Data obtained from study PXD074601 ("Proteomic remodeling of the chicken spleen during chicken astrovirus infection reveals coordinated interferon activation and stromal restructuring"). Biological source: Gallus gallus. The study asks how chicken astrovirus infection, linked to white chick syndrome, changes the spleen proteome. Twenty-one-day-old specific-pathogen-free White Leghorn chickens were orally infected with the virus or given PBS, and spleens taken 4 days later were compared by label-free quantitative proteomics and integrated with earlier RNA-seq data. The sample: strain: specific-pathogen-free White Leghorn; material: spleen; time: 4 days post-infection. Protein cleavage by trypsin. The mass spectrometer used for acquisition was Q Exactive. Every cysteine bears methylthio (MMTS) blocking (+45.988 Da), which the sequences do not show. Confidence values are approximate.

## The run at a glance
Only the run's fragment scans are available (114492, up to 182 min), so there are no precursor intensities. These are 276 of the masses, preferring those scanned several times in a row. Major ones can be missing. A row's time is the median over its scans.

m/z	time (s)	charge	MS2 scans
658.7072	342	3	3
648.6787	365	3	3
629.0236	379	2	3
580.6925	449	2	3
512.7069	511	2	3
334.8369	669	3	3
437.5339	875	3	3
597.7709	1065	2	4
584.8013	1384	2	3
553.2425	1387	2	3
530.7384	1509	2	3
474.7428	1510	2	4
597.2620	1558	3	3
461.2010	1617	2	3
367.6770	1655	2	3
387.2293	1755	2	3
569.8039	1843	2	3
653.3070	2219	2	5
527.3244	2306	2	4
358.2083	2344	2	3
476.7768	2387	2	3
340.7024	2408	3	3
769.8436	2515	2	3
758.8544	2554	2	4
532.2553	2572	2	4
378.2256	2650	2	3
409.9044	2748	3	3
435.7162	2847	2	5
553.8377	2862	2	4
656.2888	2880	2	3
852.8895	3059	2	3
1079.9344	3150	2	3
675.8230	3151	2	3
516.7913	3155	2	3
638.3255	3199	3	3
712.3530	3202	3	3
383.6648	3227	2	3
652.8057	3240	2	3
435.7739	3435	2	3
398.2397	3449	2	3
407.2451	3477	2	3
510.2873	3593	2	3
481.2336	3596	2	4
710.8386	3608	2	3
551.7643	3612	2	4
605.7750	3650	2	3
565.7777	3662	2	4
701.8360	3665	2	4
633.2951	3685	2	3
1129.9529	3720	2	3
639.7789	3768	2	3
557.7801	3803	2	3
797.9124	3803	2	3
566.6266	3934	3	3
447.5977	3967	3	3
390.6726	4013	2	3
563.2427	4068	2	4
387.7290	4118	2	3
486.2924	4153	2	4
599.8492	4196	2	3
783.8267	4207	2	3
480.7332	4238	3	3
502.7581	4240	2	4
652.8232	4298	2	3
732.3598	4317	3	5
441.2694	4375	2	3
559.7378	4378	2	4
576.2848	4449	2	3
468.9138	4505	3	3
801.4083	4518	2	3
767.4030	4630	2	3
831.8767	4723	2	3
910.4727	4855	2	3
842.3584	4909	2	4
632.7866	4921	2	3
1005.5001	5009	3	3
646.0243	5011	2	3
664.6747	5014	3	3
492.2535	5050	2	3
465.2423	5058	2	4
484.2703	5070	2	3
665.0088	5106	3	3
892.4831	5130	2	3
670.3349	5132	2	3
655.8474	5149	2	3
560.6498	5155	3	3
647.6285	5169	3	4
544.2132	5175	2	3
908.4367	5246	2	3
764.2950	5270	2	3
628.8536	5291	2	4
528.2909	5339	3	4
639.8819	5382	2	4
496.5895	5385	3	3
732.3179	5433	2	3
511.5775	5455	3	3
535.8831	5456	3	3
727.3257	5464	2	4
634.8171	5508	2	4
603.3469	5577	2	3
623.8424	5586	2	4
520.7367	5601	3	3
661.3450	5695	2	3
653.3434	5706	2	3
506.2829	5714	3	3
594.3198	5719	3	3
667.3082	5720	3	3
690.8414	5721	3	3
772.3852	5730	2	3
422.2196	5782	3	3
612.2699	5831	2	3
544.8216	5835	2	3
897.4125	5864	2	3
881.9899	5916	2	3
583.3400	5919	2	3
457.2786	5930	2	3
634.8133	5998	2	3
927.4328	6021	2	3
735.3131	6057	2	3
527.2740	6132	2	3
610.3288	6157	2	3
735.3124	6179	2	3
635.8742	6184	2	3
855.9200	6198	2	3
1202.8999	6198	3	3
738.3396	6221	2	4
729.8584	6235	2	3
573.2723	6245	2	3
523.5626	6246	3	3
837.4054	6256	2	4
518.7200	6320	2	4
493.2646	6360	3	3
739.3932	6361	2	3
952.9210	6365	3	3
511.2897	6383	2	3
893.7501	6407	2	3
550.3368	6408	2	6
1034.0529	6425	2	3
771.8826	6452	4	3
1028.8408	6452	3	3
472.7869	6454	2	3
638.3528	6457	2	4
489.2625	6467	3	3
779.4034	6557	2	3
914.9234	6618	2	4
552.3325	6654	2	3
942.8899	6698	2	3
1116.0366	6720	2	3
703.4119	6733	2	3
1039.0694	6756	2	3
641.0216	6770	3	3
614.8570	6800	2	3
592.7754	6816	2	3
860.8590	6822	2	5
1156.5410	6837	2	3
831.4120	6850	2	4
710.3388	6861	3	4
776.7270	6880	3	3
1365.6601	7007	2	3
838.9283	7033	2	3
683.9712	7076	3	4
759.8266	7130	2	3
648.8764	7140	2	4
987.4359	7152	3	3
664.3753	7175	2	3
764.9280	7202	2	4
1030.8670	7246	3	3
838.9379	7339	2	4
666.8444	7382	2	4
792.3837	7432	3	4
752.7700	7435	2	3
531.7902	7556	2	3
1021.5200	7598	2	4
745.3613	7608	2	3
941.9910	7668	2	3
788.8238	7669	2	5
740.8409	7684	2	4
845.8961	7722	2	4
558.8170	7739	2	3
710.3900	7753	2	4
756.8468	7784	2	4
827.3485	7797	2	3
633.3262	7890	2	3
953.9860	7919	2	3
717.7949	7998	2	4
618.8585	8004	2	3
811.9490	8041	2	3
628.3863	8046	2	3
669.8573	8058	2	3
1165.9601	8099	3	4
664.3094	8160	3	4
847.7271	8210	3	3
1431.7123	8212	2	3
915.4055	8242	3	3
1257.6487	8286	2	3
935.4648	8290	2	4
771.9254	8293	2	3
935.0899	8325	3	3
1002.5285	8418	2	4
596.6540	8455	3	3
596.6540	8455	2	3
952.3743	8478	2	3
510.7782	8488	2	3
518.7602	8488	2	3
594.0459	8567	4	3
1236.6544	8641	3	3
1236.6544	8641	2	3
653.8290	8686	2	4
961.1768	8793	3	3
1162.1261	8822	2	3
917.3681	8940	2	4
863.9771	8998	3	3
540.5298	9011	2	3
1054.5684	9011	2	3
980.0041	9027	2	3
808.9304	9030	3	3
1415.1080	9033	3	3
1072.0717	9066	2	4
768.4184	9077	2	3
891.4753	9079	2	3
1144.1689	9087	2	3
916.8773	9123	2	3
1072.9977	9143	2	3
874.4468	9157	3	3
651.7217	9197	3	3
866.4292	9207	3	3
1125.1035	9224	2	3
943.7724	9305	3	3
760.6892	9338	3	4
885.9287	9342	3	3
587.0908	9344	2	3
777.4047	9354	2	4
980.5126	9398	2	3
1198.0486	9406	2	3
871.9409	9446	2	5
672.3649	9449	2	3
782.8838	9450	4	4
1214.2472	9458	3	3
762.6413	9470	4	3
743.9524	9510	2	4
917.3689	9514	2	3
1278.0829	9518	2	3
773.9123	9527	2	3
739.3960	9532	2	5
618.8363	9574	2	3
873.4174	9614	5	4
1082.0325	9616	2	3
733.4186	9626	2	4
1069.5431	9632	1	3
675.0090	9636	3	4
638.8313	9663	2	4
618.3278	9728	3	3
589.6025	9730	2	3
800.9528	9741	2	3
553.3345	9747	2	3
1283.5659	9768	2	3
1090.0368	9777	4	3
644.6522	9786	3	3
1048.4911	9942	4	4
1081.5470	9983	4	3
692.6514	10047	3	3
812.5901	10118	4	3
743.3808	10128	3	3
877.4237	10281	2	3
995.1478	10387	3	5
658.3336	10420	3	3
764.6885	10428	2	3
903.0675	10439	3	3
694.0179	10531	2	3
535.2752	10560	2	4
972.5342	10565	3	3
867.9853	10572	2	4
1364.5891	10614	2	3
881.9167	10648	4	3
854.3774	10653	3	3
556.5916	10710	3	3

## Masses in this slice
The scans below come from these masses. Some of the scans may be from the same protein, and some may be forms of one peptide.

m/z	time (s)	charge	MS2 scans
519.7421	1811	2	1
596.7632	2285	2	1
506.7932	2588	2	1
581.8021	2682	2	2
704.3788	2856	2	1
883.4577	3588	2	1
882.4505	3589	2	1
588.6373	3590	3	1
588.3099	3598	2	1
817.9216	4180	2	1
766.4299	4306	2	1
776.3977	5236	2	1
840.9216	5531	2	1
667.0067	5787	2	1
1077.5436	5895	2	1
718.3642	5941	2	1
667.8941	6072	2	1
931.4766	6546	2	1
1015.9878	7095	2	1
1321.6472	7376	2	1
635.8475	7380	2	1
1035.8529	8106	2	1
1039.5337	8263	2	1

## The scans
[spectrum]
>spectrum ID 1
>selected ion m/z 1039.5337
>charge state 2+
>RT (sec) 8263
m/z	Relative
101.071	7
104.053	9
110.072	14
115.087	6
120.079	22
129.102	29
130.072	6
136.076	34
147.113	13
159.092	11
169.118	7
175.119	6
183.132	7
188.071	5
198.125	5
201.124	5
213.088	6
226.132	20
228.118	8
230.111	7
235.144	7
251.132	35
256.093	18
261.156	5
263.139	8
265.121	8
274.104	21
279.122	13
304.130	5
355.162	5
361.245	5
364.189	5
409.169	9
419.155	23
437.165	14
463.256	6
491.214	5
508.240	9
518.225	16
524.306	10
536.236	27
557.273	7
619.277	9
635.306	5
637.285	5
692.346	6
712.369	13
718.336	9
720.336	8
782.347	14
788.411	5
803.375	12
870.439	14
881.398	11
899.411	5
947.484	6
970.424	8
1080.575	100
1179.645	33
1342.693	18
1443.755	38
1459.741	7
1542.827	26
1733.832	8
Potential peptides:
1) DGTYVVTYVPLSAGMYTIK - very high
Protein: Filamin B (FLNB, A0A1D5NYG3)
Peaks accounted for:
imm. M: 104.053
y1-18: 129.102
imm. Y: 136.076
y1: 147.113
int. VT: 201.124
int. YV-28: 235.144
b3-18: 256.093
int. YV: 263.139
b3: 274.104
y3: 361.245
int. TYV: 364.189
a4: 409.169
b4-18: 419.155
b4: 437.165
int. TYVV: 463.256
a5: 508.240
b5-18: 518.225
y4: 524.306
b5: 536.236
int. PLSAGM: 557.273
b6: 635.306
y6: 712.369
b7-18: 718.336
y8: 870.439
b8-18: 881.398
b8: 899.411
y10: 1080.575
y11: 1179.645
y12: 1342.693
y13: 1443.755
y14: 1542.827

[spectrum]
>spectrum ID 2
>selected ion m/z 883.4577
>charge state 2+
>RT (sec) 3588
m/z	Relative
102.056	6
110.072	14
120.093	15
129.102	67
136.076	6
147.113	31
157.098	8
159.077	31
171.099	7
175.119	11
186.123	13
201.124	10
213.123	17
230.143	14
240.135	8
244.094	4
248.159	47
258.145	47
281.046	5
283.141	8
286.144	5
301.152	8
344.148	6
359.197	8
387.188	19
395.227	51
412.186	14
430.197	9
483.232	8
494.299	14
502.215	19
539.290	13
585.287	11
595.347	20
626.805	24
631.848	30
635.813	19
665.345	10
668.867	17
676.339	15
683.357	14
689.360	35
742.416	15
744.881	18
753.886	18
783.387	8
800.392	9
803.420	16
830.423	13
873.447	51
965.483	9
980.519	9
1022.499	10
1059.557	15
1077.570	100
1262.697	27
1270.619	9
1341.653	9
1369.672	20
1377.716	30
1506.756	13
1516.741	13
Potential peptides:
1) TGVEN[Deamidated]GKPTHFTVFTK selected as M+2 - high
Protein: Filamin B (FLNB, A0A1D5NYG3)
Peaks accounted for:
imm. E: 102.056
imm. H: 110.072
y1-18: 129.102
y1: 147.113
int. GV: 157.098
b2: 159.077
int. GK: 186.123
int. TV: 201.124
b3-18: 240.135
y2: 248.159
b3: 258.145
int. N[Deamidated]GK: 301.152
int. VEN[Deamidated]: 344.148
b4: 387.188
y3: 395.227
int. PTHF: 483.232
y4: 494.299
b5: 502.215
y9(2+): 539.290
b11(2+): 585.287
y5: 595.347
b12-18(2+): 626.805
y11(2+): 631.848
b12(2+): 635.813
b13-18(2+): 676.339
int. PTHFTV: 683.357
y12(2+): 689.360
y6: 742.416
y13-18(2+): 744.881
y13(2+): 753.886
b15-18(2+): 800.392
y14(2+): 803.420
p-18(2+): 873.447
y8: 980.519
b10: 1022.499
y9-18: 1059.557
y9: 1077.570
y11: 1262.697
b12: 1270.619
b13: 1369.672
y12: 1377.716
y13: 1506.756
b14: 1516.741

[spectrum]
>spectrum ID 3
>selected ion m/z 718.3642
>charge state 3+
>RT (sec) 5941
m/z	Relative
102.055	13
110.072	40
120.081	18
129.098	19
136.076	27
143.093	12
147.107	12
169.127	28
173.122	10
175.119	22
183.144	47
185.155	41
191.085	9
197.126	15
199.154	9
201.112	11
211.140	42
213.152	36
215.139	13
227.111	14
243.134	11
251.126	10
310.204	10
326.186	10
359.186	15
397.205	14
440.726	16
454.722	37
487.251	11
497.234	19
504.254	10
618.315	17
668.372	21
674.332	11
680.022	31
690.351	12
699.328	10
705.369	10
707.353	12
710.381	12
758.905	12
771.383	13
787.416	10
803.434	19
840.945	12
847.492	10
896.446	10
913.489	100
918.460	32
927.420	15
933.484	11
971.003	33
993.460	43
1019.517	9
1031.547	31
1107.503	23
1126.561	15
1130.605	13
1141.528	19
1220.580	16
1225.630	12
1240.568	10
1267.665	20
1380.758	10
Potential peptides:
1) GPHTVNVTYDGVPVPNSPFR - high
Protein: Filamin B (FLNB, A0A1D5NYG3)
Peaks accounted for:
imm. H: 110.072
imm. F: 120.081
imm. Y: 136.076
y1: 175.119
y6(2+): 359.186
y12(2+): 674.332
b7: 705.369
y8: 913.489
b11: 1141.528

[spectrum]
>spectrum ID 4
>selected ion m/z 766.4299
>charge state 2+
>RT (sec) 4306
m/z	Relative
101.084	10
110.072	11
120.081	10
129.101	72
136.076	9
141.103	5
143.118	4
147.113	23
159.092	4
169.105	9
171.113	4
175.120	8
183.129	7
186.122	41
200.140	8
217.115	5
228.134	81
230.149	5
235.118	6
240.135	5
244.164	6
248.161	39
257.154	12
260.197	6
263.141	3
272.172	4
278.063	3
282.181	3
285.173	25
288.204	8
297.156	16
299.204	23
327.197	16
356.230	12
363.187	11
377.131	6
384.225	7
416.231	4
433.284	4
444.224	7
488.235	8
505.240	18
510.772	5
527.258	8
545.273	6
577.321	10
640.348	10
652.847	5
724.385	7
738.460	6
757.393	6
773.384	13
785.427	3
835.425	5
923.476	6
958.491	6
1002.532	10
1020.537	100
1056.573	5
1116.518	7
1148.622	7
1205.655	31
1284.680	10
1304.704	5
Potential peptides:
1) GGLVGKPAQFTIDTK - very high
Protein: Filamin B (FLNB, A0A1D5NYG3)
Peaks accounted for:
imm. F: 120.081
y1-18: 129.101
int. GL-28: 143.118
y1: 147.113
int. GL: 171.113
int. GK: 186.122
a3: 200.140
b3: 228.134
y2-18: 230.149
y2: 248.161
int. PAQ: 297.156
b4: 327.197
a5: 356.230
y3: 363.187
b5: 384.225
int. PAQF: 444.224
y9(2+): 510.772
int. PAQFT: 545.273
y5: 577.321
y6: 724.385
y7-17: 835.425
y8: 923.476
y9-18: 1002.532
y9: 1020.537
b11: 1056.573
y10: 1148.622
y11: 1205.655
b13: 1284.680
y12: 1304.704

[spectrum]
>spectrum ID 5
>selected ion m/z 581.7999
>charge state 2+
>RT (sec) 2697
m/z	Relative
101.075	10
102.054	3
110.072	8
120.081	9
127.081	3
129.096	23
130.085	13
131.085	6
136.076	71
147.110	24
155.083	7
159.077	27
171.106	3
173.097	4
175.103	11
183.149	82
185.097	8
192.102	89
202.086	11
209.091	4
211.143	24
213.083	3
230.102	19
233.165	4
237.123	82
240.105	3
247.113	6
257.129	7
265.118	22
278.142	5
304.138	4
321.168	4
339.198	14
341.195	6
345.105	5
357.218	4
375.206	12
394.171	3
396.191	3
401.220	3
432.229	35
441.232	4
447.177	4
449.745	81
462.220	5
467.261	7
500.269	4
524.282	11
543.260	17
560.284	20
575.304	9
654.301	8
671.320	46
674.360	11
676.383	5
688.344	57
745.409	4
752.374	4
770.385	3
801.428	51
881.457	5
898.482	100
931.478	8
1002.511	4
Potential peptides:
1) YTPIQQGPMK - very high
Protein: Filamin B (FLNB, A0A1D5NYG3)
Peaks accounted for:
y1-17: 130.085
imm. Y: 136.076
int. GP: 155.083
int. PI-28: 183.149
int. PI: 211.143
a2: 237.123
b2: 265.118
y3: 375.206
y7(2+): 401.220
y4: 432.229
y8-17(2+): 441.232
y8(2+): 449.745
int. PIQQ: 467.261
y9(2+): 500.269
int. PIQQG: 524.282
y5-17: 543.260
y5: 560.284
y6-17: 671.320
y6: 688.344
b7-18: 770.385
y7: 801.428
y8-17: 881.457
y8: 898.482
Probably co-isolated: TGAEGAVLDEAK (2+), giving b2 159.077, y4 462.220, y5 575.304, y7 745.409, y9 931.478, y10 1002.511

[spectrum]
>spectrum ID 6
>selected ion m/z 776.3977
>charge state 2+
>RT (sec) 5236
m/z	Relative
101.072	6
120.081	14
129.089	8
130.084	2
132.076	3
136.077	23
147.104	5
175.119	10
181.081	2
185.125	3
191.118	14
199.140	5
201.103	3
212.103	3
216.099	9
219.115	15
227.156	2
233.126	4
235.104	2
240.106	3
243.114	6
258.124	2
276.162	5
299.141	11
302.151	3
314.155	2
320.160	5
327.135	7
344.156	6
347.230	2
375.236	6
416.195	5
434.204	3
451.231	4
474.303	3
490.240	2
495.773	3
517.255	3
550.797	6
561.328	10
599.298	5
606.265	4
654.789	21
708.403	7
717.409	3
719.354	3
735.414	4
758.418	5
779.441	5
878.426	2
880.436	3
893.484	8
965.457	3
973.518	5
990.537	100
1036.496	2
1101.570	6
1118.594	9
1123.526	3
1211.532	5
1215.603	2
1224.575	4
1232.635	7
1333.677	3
Potential peptides:
1) AFTNQPNAFSVVTR - very high
Protein: Filamin B (FLNB, A0A1D5NYG3)
Peaks accounted for:
imm. Q: 101.072
imm. F: 120.081
y1: 175.119
a2: 191.118
b2-18: 201.103
int. PN: 212.103
int. TN: 216.099
b2: 219.115
b3-18: 302.151
b3: 320.160
int. TNQ: 344.156
y3: 375.236
b4-18: 416.195
b4: 434.204
y4: 474.303
y9(2+): 495.773
y10-18(2+): 550.797
y6: 708.403
y7: 779.441
y8: 893.484
y9-17: 973.518
y9: 990.537
y10-17: 1101.570
y10: 1118.594
y11-17: 1215.603
y11: 1232.635
y12: 1333.677

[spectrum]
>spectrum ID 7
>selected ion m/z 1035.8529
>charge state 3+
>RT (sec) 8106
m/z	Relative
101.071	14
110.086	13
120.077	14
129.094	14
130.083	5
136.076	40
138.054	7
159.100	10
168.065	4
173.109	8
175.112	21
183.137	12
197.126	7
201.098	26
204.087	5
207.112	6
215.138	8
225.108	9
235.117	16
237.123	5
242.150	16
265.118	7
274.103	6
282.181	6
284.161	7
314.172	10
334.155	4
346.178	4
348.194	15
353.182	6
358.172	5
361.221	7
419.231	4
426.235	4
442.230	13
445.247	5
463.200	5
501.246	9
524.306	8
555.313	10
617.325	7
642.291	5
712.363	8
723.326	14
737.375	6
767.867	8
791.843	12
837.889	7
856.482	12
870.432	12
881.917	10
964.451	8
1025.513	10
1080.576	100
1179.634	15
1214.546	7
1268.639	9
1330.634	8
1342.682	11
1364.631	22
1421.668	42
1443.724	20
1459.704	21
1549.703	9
Potential peptides:
1) AEIQIDDNKDGTYVVTYVPLSAGMYTIK selected as M+1 - high
2) AEIQIDDN[Deamidated]KDGTYVVTYVPLSAGMYTIK - very low
The extra dalton could be deamidation or an isotope peak.
Protein: Filamin B (FLNB, A0A1D5NYG3)
Fragments explained for the leading candidate:
imm. Q: 101.071
y1-17: 130.083
imm. Y: 136.076
int. DGT: 274.103
b3: 314.172
int. DNK: 358.172
int. PLSAG: 426.235
b4: 442.230
y4: 524.306
b5: 555.313
b12-17(2+): 642.291
y6: 712.363
b13-18(2+): 723.326
y8: 870.432
b16(2+): 881.917
y10: 1080.576
y11: 1179.634
y12: 1342.682
y26-18(2+): 1443.724

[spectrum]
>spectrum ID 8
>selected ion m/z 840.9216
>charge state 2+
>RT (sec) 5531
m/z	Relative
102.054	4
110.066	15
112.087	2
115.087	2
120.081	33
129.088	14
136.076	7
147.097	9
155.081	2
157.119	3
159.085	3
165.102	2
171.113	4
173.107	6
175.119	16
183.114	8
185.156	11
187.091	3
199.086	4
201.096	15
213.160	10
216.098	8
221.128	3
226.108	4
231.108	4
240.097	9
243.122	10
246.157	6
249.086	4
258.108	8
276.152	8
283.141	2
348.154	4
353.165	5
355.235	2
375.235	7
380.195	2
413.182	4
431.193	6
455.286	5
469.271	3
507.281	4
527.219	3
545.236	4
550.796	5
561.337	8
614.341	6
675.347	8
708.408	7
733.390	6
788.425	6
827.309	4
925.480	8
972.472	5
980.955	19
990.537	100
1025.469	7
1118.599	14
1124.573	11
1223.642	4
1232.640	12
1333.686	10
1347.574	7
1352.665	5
Against scan 6, the neutral mass is about 129.05 Da heavier. The peaks in common include scan 6's y1, y3, y6, y9, y10, y11 and y12. Shifted by that mass: scan 6's b2 to 348.154 (b3 here).
Potential peptides:
1) EAFTNQPNAFSVVTR - very high
Protein: Filamin B (FLNB, A0A1D5NYG3)
Peaks accounted for:
a1: 102.054
imm. R-17: 112.087
imm. F: 120.081
y1: 175.119
int. TN: 216.098
int. PNA: 283.141
b3: 348.154
y3: 375.235
b4-18: 431.193
b5-18: 545.236
y10-18(2+): 550.796
y5: 561.337
y6: 708.408
y9: 990.537
y10: 1118.599
y11: 1232.640
y12: 1333.686

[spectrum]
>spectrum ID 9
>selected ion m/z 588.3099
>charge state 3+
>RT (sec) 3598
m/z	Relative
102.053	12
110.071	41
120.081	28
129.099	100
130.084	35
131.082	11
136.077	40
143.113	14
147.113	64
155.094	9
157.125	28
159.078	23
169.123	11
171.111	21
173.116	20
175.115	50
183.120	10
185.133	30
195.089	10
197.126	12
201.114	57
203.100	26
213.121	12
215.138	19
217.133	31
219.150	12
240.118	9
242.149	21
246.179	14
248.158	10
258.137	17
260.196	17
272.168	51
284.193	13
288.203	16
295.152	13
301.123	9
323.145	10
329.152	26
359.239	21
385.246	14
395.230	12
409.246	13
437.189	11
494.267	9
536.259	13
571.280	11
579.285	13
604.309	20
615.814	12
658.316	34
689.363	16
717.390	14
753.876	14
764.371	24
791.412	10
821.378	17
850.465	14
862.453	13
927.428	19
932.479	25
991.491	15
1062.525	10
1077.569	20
Potential peptides:
1) TGVENGKPTHFTVFTK - low
Protein: Filamin B (FLNB, A0A1D5NYG3), if the peptide is right
Peaks accounted for:
imm. H: 110.071
imm. F: 120.081
y1-17: 130.084
a2: 131.082
y1: 147.113
b2: 159.078
y2: 248.158
y3: 395.230
y7-17: 862.453
y9: 1077.569

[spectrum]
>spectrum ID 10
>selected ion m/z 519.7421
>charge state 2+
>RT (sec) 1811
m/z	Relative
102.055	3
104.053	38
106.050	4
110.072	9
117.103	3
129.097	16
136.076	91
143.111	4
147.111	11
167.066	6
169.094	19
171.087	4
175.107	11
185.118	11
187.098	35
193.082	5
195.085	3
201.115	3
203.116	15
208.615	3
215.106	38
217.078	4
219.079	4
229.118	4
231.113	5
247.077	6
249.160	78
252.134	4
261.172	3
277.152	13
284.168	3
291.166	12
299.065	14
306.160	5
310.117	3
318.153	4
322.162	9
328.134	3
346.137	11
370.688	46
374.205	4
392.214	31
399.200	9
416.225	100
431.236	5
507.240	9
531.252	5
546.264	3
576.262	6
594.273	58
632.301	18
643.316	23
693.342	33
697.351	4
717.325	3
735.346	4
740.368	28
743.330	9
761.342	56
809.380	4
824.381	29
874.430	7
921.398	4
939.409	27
Potential peptides:
1) VDMVSDTGSK - very high
Protein: Filamin B (FLNB, A0A1D5NYG3)
Peaks accounted for:
imm. M: 104.053
y1: 147.111
y3: 291.166
b3-18: 328.134
y4-18: 374.205
y4: 392.214
y5: 507.240
y6-18: 576.262
y6: 594.273
y7: 693.342
y8: 824.381
y9-18: 921.398
y9: 939.409
Probably co-isolated: EGIPPDQQR (2+), giving y3 431.236, y4 546.264, y5 643.316, y6 740.368

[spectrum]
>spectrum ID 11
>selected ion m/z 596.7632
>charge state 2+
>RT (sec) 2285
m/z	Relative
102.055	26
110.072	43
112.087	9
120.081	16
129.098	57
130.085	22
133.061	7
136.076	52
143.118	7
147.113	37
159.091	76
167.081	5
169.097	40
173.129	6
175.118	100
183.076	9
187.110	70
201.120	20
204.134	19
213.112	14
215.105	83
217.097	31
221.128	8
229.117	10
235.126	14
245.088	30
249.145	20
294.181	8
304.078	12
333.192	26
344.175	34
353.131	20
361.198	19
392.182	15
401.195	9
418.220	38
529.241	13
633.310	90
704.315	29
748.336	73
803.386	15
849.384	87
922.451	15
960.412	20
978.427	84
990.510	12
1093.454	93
Potential peptides:
1) VDETDSQGWR - very high
Protein: Filamin B (FLNB, A0A1D5NYG3)
Peaks accounted for:
imm. E: 102.055
imm. R-17: 112.087
imm. W: 159.091
y1: 175.118
a2: 187.110
b2: 215.105
y2-17: 344.175
y2: 361.198
y3-17: 401.195
y3: 418.220
y5: 633.310
y6: 748.336
y7: 849.384
y8-18: 960.412
y8: 978.427
y9: 1093.454

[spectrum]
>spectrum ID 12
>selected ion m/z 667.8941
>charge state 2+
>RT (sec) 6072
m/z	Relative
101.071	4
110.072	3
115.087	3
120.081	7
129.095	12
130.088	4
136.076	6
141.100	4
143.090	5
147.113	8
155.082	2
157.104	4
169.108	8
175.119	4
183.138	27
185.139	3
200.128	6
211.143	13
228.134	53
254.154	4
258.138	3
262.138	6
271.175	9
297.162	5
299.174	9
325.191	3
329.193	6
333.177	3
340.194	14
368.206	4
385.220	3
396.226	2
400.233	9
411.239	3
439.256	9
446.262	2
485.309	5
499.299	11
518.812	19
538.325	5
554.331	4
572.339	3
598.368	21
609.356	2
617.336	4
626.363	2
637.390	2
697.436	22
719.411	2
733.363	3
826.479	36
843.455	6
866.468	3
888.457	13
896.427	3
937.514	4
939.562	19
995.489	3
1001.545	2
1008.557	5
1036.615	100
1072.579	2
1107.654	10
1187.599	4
Potential peptides:
1) AGVAPLEVVVAGPR - very high
Protein: Filamin B (FLNB, A0A1D5NYG3)
Peaks accounted for:
a2: 101.071
int. GP: 155.082
y1: 175.119
int. PL: 211.143
b3: 228.134
a4: 271.175
b4: 299.174
y3: 329.193
b5: 396.226
y4: 400.233
int. PLEV: 439.256
y5: 499.299
y10(2+): 518.812
int. PLEVV: 538.325
y11(2+): 554.331
y6: 598.368
int. PLEVVV: 637.390
y7: 697.436
b8-18: 719.411
y8: 826.479
y9: 939.562
y10: 1036.615
y11: 1107.654

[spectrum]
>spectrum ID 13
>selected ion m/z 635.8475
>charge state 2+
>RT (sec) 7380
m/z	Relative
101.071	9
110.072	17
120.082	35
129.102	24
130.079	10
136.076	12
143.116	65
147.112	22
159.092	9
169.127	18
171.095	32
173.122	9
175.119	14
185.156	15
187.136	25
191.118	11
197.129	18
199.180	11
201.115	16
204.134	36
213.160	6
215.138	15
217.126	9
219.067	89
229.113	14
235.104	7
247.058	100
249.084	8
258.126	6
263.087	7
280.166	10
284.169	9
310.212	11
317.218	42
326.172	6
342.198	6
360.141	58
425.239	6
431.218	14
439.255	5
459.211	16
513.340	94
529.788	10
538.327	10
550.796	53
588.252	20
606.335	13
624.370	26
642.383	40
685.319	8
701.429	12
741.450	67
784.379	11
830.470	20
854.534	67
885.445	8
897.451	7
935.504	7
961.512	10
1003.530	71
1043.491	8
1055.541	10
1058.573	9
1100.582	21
Potential peptides:
1) AVPCLVEPVLGK - very high
Protein: Filamin B (FLNB, A0A1D5NYG3)
Peaks accounted for:
y1-18: 129.102
a2: 143.116
y1: 147.112
int. VP: 197.129
y2: 204.134
int. LV: 213.160
int. PC: 247.058
int. CL: 263.087
int. PVL: 310.212
y3: 317.218
int. VEP: 326.172
int. PCL: 360.141
int. VEPV: 425.239
int. LVEP: 439.255
int. VPCL: 459.211
y5: 513.340
y10(2+): 550.796
int. PCLVE: 588.252
y6-18: 624.370
y6: 642.383
y7: 741.450
y8: 854.534
y9: 1003.530
y10: 1100.582

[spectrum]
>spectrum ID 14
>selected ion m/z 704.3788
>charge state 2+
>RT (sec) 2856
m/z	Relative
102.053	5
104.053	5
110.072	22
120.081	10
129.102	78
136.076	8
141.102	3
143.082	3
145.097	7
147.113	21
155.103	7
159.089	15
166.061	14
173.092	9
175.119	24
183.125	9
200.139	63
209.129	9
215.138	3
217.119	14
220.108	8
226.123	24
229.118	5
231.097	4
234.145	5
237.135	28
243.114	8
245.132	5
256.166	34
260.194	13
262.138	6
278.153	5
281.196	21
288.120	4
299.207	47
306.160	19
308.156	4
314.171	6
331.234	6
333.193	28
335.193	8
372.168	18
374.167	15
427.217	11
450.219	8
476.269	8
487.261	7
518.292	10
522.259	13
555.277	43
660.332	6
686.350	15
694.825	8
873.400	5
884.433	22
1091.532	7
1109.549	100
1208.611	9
Potential peptides:
1) AKVPQSFTVDTSK - very high
Protein: Filamin B (FLNB, A0A1D5NYG3)
Peaks accounted for:
imm. F: 120.081
y1-18: 129.102
y1: 147.113
b2: 200.139
y2-17: 217.119
y2: 234.145
b3-18: 281.196
b3: 299.207
y3: 335.193
y4: 450.219
y10(2+): 555.277
int. PQSFTV: 660.332
y8: 884.433
y10-18: 1091.532
y10: 1109.549
y11: 1208.611

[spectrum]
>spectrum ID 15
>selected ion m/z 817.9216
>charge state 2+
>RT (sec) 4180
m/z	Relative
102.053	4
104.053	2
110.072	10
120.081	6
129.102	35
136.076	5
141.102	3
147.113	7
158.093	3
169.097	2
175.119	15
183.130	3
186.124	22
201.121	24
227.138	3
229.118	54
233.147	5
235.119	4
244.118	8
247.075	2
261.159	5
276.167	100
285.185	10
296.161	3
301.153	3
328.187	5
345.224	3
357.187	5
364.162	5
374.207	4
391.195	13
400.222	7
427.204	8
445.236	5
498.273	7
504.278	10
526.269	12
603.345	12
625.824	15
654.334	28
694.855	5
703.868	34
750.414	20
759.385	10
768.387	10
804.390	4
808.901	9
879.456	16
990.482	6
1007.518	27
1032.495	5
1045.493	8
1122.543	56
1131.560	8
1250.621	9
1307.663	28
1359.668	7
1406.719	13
Potential peptides:
1) VEVGKDQEFVIDTR - very high
Protein: Filamin B (FLNB, A0A1D5NYG3)
Peaks accounted for:
imm. F: 120.081
y1-17: 158.093
y1: 175.119
int. GK: 186.124
a2: 201.121
b2: 229.118
y2: 276.167
int. GKD: 301.153
b3: 328.187
y3: 391.195
int. VGKD: 400.222
y4: 504.278
y5: 603.345
y10(2+): 625.824
y11(2+): 654.334
y12-18(2+): 694.855
y12(2+): 703.868
y6: 750.414
y13-18(2+): 759.385
y13(2+): 768.387
y7: 879.456
y8-17: 990.482
y8: 1007.518
b9: 1032.495
y9: 1122.543
b10: 1131.560
y11: 1307.663
b12: 1359.668
y12: 1406.719

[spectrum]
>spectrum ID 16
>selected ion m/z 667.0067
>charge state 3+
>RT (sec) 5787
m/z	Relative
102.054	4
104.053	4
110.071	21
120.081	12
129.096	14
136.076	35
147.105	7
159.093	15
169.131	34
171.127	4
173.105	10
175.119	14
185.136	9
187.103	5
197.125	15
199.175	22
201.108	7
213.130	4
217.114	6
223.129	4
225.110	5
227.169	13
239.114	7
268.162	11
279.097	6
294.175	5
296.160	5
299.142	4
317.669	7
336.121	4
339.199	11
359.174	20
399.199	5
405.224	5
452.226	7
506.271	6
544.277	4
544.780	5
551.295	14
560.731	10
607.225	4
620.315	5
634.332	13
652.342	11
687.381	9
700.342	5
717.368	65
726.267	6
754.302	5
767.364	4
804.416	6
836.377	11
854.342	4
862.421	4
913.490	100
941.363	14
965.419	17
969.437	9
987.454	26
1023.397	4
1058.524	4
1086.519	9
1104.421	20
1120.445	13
Against scan 3, this peptide measures about 154.07 Da lighter. The peaks in common include that scan's y1 and y8. Moved by the same mass: that scan's b7 to 551.295 (b5 here), b11 to 987.454 (b9 here).
Potential peptides:
1) HTVNVTYDGVPVPNSPFR - very high
Protein: Filamin B (FLNB, A0A1D5NYG3)
Peaks accounted for:
imm. H: 110.071
imm. F: 120.081
imm. Y: 136.076
y1: 175.119
b2: 239.114
int. YD: 279.097
b6-18(2+): 317.669
int. YDG: 336.121
b7-18(2+): 399.199
b4: 452.226
y4: 506.271
b5: 551.295
y5: 620.315
b6-18: 634.332
b6: 652.342
y6-17: 700.342
y6: 717.368
y8: 913.490
b9-18: 969.437
b9: 987.454
a10: 1058.524
b10: 1086.519

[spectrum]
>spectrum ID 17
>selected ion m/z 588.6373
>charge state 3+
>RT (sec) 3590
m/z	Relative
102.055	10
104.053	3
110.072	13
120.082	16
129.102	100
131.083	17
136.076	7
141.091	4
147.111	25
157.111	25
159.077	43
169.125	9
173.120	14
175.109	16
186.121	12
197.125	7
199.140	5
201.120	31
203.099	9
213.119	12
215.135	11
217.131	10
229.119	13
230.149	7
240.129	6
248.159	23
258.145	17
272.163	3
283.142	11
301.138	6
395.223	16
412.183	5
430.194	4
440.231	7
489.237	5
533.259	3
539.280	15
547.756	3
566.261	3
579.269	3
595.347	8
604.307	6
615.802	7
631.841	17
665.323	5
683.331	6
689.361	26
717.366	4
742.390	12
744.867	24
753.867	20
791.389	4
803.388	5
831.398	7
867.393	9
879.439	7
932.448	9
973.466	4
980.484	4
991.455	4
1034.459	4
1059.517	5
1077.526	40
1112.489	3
Potential peptides:
1) TGVEN[Deamidated]GKPTHFTVFTK - high
Protein: Filamin B (FLNB, A0A1D5NYG3)
Peaks accounted for:
imm. E: 102.055
imm. H: 110.072
imm. F: 120.082
y1-18: 129.102
a2: 131.083
y1: 147.111
b2: 159.077
a3: 230.149
b3-18: 240.129
y2: 248.159
b3: 258.145
y3: 395.223
y7(2+): 440.231
y9(2+): 539.280
y5: 595.347
y11(2+): 631.841
y12(2+): 689.361
y13-18(2+): 744.867
y13(2+): 753.867

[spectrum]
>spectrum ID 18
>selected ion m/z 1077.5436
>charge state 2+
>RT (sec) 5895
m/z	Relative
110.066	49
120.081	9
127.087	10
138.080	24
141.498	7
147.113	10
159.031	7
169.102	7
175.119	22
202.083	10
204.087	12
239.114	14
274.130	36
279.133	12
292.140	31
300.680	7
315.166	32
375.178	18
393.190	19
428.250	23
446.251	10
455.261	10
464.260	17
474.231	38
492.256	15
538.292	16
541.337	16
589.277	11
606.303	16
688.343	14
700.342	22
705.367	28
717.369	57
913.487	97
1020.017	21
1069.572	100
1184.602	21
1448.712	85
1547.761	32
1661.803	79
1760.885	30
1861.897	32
Potential peptides:
1) GPHTVNVTYDGVPVPNSPFR selected as M+1 - very high
Protein: Filamin B (FLNB, A0A1D5NYG3)
Peaks accounted for:
imm. F: 120.081
a2: 127.087
y1: 175.119
int. NS: 202.083
int. HT: 239.114
b3-18: 274.130
b3: 292.140
int. TVN: 315.166
b4-18: 375.178
b4: 393.190
a5: 464.260
b5: 492.256
b6-17: 589.277
b6: 606.303
b7-17: 688.343
y6-17: 700.342
b7: 705.367
y6: 717.369
y8: 913.487
y10: 1069.572
y11: 1184.602
y13: 1448.712
y14: 1547.761
y15: 1661.803
y16: 1760.885

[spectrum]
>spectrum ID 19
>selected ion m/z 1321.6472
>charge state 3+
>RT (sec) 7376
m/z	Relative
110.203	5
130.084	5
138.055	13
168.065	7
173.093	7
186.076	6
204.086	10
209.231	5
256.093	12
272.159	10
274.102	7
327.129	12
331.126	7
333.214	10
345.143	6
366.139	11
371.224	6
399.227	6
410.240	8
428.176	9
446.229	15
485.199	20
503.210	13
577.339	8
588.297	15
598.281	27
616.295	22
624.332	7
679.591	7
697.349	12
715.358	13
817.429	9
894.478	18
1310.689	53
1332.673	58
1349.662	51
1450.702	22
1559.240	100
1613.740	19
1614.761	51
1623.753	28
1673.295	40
Potential peptides:
1) GDTATGIVEPVNVVDNGDGTHTVVYTPTQEGPYMISVK selected as M+2 - high
Protein: Filamin B (FLNB, A0A1D5NYG3)
Peaks accounted for:
y1-17: 130.084
int. TA: 173.093
b3-18: 256.093
int. TGI: 272.159
b3: 274.102
b4-18: 327.129
int. GDGT: 331.126
y3: 333.214
b4: 345.143
int. PVNV: 410.240
b5-18: 428.176
b6-18: 485.199
b6: 503.210
y5: 577.339
a7: 588.297
b7-18: 598.281
b7: 616.295
int. PVNVVD: 624.332
b8-18: 697.349
b8: 715.358
y8: 894.478
y12-17: 1332.673
y12: 1349.662
y13: 1450.702
y29(2+): 1559.240
y30-18(2+): 1614.761
y30(2+): 1623.753
y31(2+): 1673.295

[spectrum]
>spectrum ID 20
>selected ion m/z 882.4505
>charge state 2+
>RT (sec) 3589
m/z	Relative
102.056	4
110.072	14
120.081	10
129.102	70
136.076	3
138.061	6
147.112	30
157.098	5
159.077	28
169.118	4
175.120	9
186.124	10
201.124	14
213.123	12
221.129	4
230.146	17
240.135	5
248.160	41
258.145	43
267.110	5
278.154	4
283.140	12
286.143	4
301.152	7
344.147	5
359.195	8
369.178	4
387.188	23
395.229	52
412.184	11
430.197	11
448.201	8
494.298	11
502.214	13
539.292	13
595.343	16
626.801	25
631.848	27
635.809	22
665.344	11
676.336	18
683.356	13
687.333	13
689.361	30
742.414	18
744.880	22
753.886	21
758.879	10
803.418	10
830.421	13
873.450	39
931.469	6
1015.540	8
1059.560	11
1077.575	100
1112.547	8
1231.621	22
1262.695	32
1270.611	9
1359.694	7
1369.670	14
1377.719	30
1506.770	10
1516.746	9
Same neutral mass as scan 17, in a different charge state and at about the same time. Recurring here: scan 17's b3, y1, y2, y3, y5, y9(2+), y11(2+) and y12(2+).
Potential peptides:
1) TGVEN[Deamidated]GKPTHFTVFTK - very high
Protein: Filamin B (FLNB, A0A1D5NYG3)
Peaks accounted for:
imm. E: 102.056
imm. H: 110.072
imm. F: 120.081
y1-18: 129.102
y1: 147.112
int. GV: 157.098
b2: 159.077
int. GK: 186.124
int. TV: 201.124
b3-18: 240.135
y2: 248.160
b3: 258.145
int. GVE: 286.143
int. N[Deamidated]GK: 301.152
int. VEN[Deamidated]: 344.147
a4: 359.195
b4-18: 369.178
b4: 387.188
y3: 395.229
int. EN[Deamidated]GK: 430.197
y4: 494.298
b5: 502.214
y9(2+): 539.292
y5: 595.343
b12-18(2+): 626.801
y11(2+): 631.848
b12(2+): 635.809
b13-18(2+): 676.336
int. PTHFTV: 683.356
b7: 687.333
y12(2+): 689.361
y6: 742.414
y13-18(2+): 744.880
y13(2+): 753.886
b14(2+): 758.879
y14(2+): 803.418
p-18(2+): 873.450
y9-18: 1059.560
y9: 1077.575
y11: 1262.695
b12: 1270.611
y12-18: 1359.694
b13: 1369.670
y12: 1377.719
y13: 1506.770
b14: 1516.746

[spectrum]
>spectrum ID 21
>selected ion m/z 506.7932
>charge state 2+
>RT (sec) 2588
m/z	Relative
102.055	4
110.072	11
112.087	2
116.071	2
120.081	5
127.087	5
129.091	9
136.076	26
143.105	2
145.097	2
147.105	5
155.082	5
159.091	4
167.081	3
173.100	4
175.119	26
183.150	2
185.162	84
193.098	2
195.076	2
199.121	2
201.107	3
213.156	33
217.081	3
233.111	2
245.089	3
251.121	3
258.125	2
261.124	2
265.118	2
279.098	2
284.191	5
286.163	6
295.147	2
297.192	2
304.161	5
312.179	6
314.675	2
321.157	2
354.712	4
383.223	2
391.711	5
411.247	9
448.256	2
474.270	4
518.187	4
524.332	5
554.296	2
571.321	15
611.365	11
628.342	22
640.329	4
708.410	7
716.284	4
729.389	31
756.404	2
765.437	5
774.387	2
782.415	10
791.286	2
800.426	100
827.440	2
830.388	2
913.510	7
Potential peptides:
1) VIATGPGLER - very high
Protein: Filamin B (FLNB, A0A1D5NYG3)
Peaks accounted for:
imm. E: 102.055
imm. R-17: 112.087
int. GP-28: 127.087
int. GP: 155.082
y1: 175.119
y5(2+): 286.163
y2: 304.161
y6(2+): 314.675
y8-18(2+): 391.711
y9-18(2+): 448.256
y4: 474.270
y5-17: 554.296
y5: 571.321
y6: 628.342
y7: 729.389
y8-18: 782.415
y8: 800.426
y9: 913.510
Probably co-isolated: QEYDESGPSIVHR (3+), giving y2 312.179, y3 411.247, y4 524.332, y5 611.365, y6 708.410, y7 765.437

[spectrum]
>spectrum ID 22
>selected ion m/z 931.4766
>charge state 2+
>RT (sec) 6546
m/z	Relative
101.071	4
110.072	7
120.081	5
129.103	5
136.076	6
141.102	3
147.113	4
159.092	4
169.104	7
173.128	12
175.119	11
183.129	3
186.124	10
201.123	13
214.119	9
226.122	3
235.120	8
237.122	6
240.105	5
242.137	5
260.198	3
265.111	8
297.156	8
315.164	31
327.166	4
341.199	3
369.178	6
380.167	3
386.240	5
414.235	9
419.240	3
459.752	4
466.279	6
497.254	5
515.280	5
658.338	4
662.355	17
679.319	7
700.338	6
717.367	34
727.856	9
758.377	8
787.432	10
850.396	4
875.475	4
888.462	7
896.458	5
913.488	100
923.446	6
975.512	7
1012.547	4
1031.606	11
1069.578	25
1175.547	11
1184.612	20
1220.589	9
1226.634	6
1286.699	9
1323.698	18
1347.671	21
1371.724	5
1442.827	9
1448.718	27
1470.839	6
Relative to scan 16, this peptide measures about 137.06 Da lighter. Recurring here: that scan's y1, y6 and y8. Moved by the same mass: that scan's b4 to 315.164 (b3 here), b5 to 414.235 (b4 here), b6 to 515.280 (b5 here), b9 to 850.396 (b8 here).
Potential peptides:
1) TVNVTYDGVPVPNSPFR - very high
Protein: Filamin B (FLNB, A0A1D5NYG3)
Peaks accounted for:
imm. F: 120.081
imm. Y: 136.076
a2: 173.128
y1: 175.119
int. VN-28: 186.124
b2: 201.123
int. VN: 214.119
b3-18: 297.156
b3: 315.164
int. DGVP: 369.178
a4: 386.240
b4: 414.235
y3: 419.240
b5: 515.280
y6-17: 700.338
y6: 717.367
b8: 850.396
y8-17: 896.458
y8: 913.488
y9: 1012.547
y10: 1069.578
y11: 1184.612
y12: 1347.671
y13: 1448.718

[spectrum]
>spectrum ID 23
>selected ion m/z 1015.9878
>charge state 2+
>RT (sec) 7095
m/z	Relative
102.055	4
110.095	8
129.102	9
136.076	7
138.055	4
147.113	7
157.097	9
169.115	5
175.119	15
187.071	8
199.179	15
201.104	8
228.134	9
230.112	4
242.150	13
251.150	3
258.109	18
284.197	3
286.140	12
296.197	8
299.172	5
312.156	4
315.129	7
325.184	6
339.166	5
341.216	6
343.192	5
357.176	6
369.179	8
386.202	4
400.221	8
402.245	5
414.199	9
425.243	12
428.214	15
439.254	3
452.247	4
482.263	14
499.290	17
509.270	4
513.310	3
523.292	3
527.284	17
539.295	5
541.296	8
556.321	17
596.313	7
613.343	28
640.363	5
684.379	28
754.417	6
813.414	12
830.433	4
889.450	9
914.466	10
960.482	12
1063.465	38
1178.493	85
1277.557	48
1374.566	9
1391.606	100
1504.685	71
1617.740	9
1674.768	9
Potential peptides:
1) VGEAGLLNVDCTEAGPGNLR - very high
Protein: Filamin B (FLNB, A0A1D5NYG3)
Peaks accounted for:
imm. E: 102.055
a2: 129.102
b2: 157.097
y1: 175.119
int. GE: 187.071
int. LN: 228.134
int. AGL: 242.150
int. GEA: 258.109
int. GLL: 284.197
b3: 286.140
int. GEAG: 315.129
b4-18: 339.166
int. LLN: 341.216
b4: 357.176
a5: 386.202
y3: 402.245
b5: 414.199
a6: 499.290
b6-18: 509.270
b6: 527.284
y5-17: 539.295
y5: 556.321
y6-17: 596.313
y6: 613.343
b7: 640.363
y7: 684.379
b8: 754.417
y8: 813.414
y9: 914.466
y10: 1063.465
y11: 1178.493
y12: 1277.557
y13-17: 1374.566
y13: 1391.606
y14: 1504.685
y16: 1674.768

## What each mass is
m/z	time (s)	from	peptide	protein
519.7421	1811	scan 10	VDMVSDTGSK	FLNB
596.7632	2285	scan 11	VDETDSQGWR	FLNB
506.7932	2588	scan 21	VIATGPGLER	FLNB
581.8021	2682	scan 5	YTPIQQGPMK	FLNB
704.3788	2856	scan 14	AKVPQSFTVDTSK	FLNB
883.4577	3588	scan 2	TGVEN[Deamidated]GKPTHFTVFTK selected as M+2	FLNB
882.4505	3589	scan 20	TGVEN[Deamidated]GKPTHFTVFTK	FLNB
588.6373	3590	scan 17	TGVEN[Deamidated]GKPTHFTVFTK	FLNB
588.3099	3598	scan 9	TGVENGKPTHFTVFTK (only a guess)	FLNB, if the peptide is right
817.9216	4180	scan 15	VEVGKDQEFVIDTR	FLNB
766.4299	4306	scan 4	GGLVGKPAQFTIDTK	FLNB
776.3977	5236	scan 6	AFTNQPNAFSVVTR	FLNB
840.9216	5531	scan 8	EAFTNQPNAFSVVTR	FLNB
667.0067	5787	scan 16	HTVNVTYDGVPVPNSPFR	FLNB
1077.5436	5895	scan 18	GPHTVNVTYDGVPVPNSPFR selected as M+1	FLNB
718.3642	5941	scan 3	GPHTVNVTYDGVPVPNSPFR	FLNB
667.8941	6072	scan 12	AGVAPLEVVVAGPR	FLNB
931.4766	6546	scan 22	TVNVTYDGVPVPNSPFR	FLNB
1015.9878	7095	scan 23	VGEAGLLNVDCTEAGPGNLR	FLNB
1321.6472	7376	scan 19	GDTATGIVEPVNVVDNGDGTHTVVYTPTQEGPYMISVK selected as M+2	FLNB
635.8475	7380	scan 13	AVPCLVEPVLGK	FLNB
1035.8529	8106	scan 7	AEIQIDDNKDGTYVVTYVPLSAGMYTIK selected as M+1	FLNB
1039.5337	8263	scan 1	DGTYVVTYVPLSAGMYTIK	FLNB

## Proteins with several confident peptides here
- Scans 1, 2, 3, 4, 5, 6, 7, 8, 10, 11, 12, 13, 14, 15, 16, 17, 18, 19, 20, 21, 22 and 23: 19 peptides of Filamin B (FLNB, A0A1D5NYG3). These scans cover residues 877-892, 929-938, 975-988, 1007-1018, 1071-1085, 1155-1164, 1167-1224, 1319-1338, 1359-1373, 1456-1492 and 1508-1545 of its 2652 residues. Scan 9 may belong here too.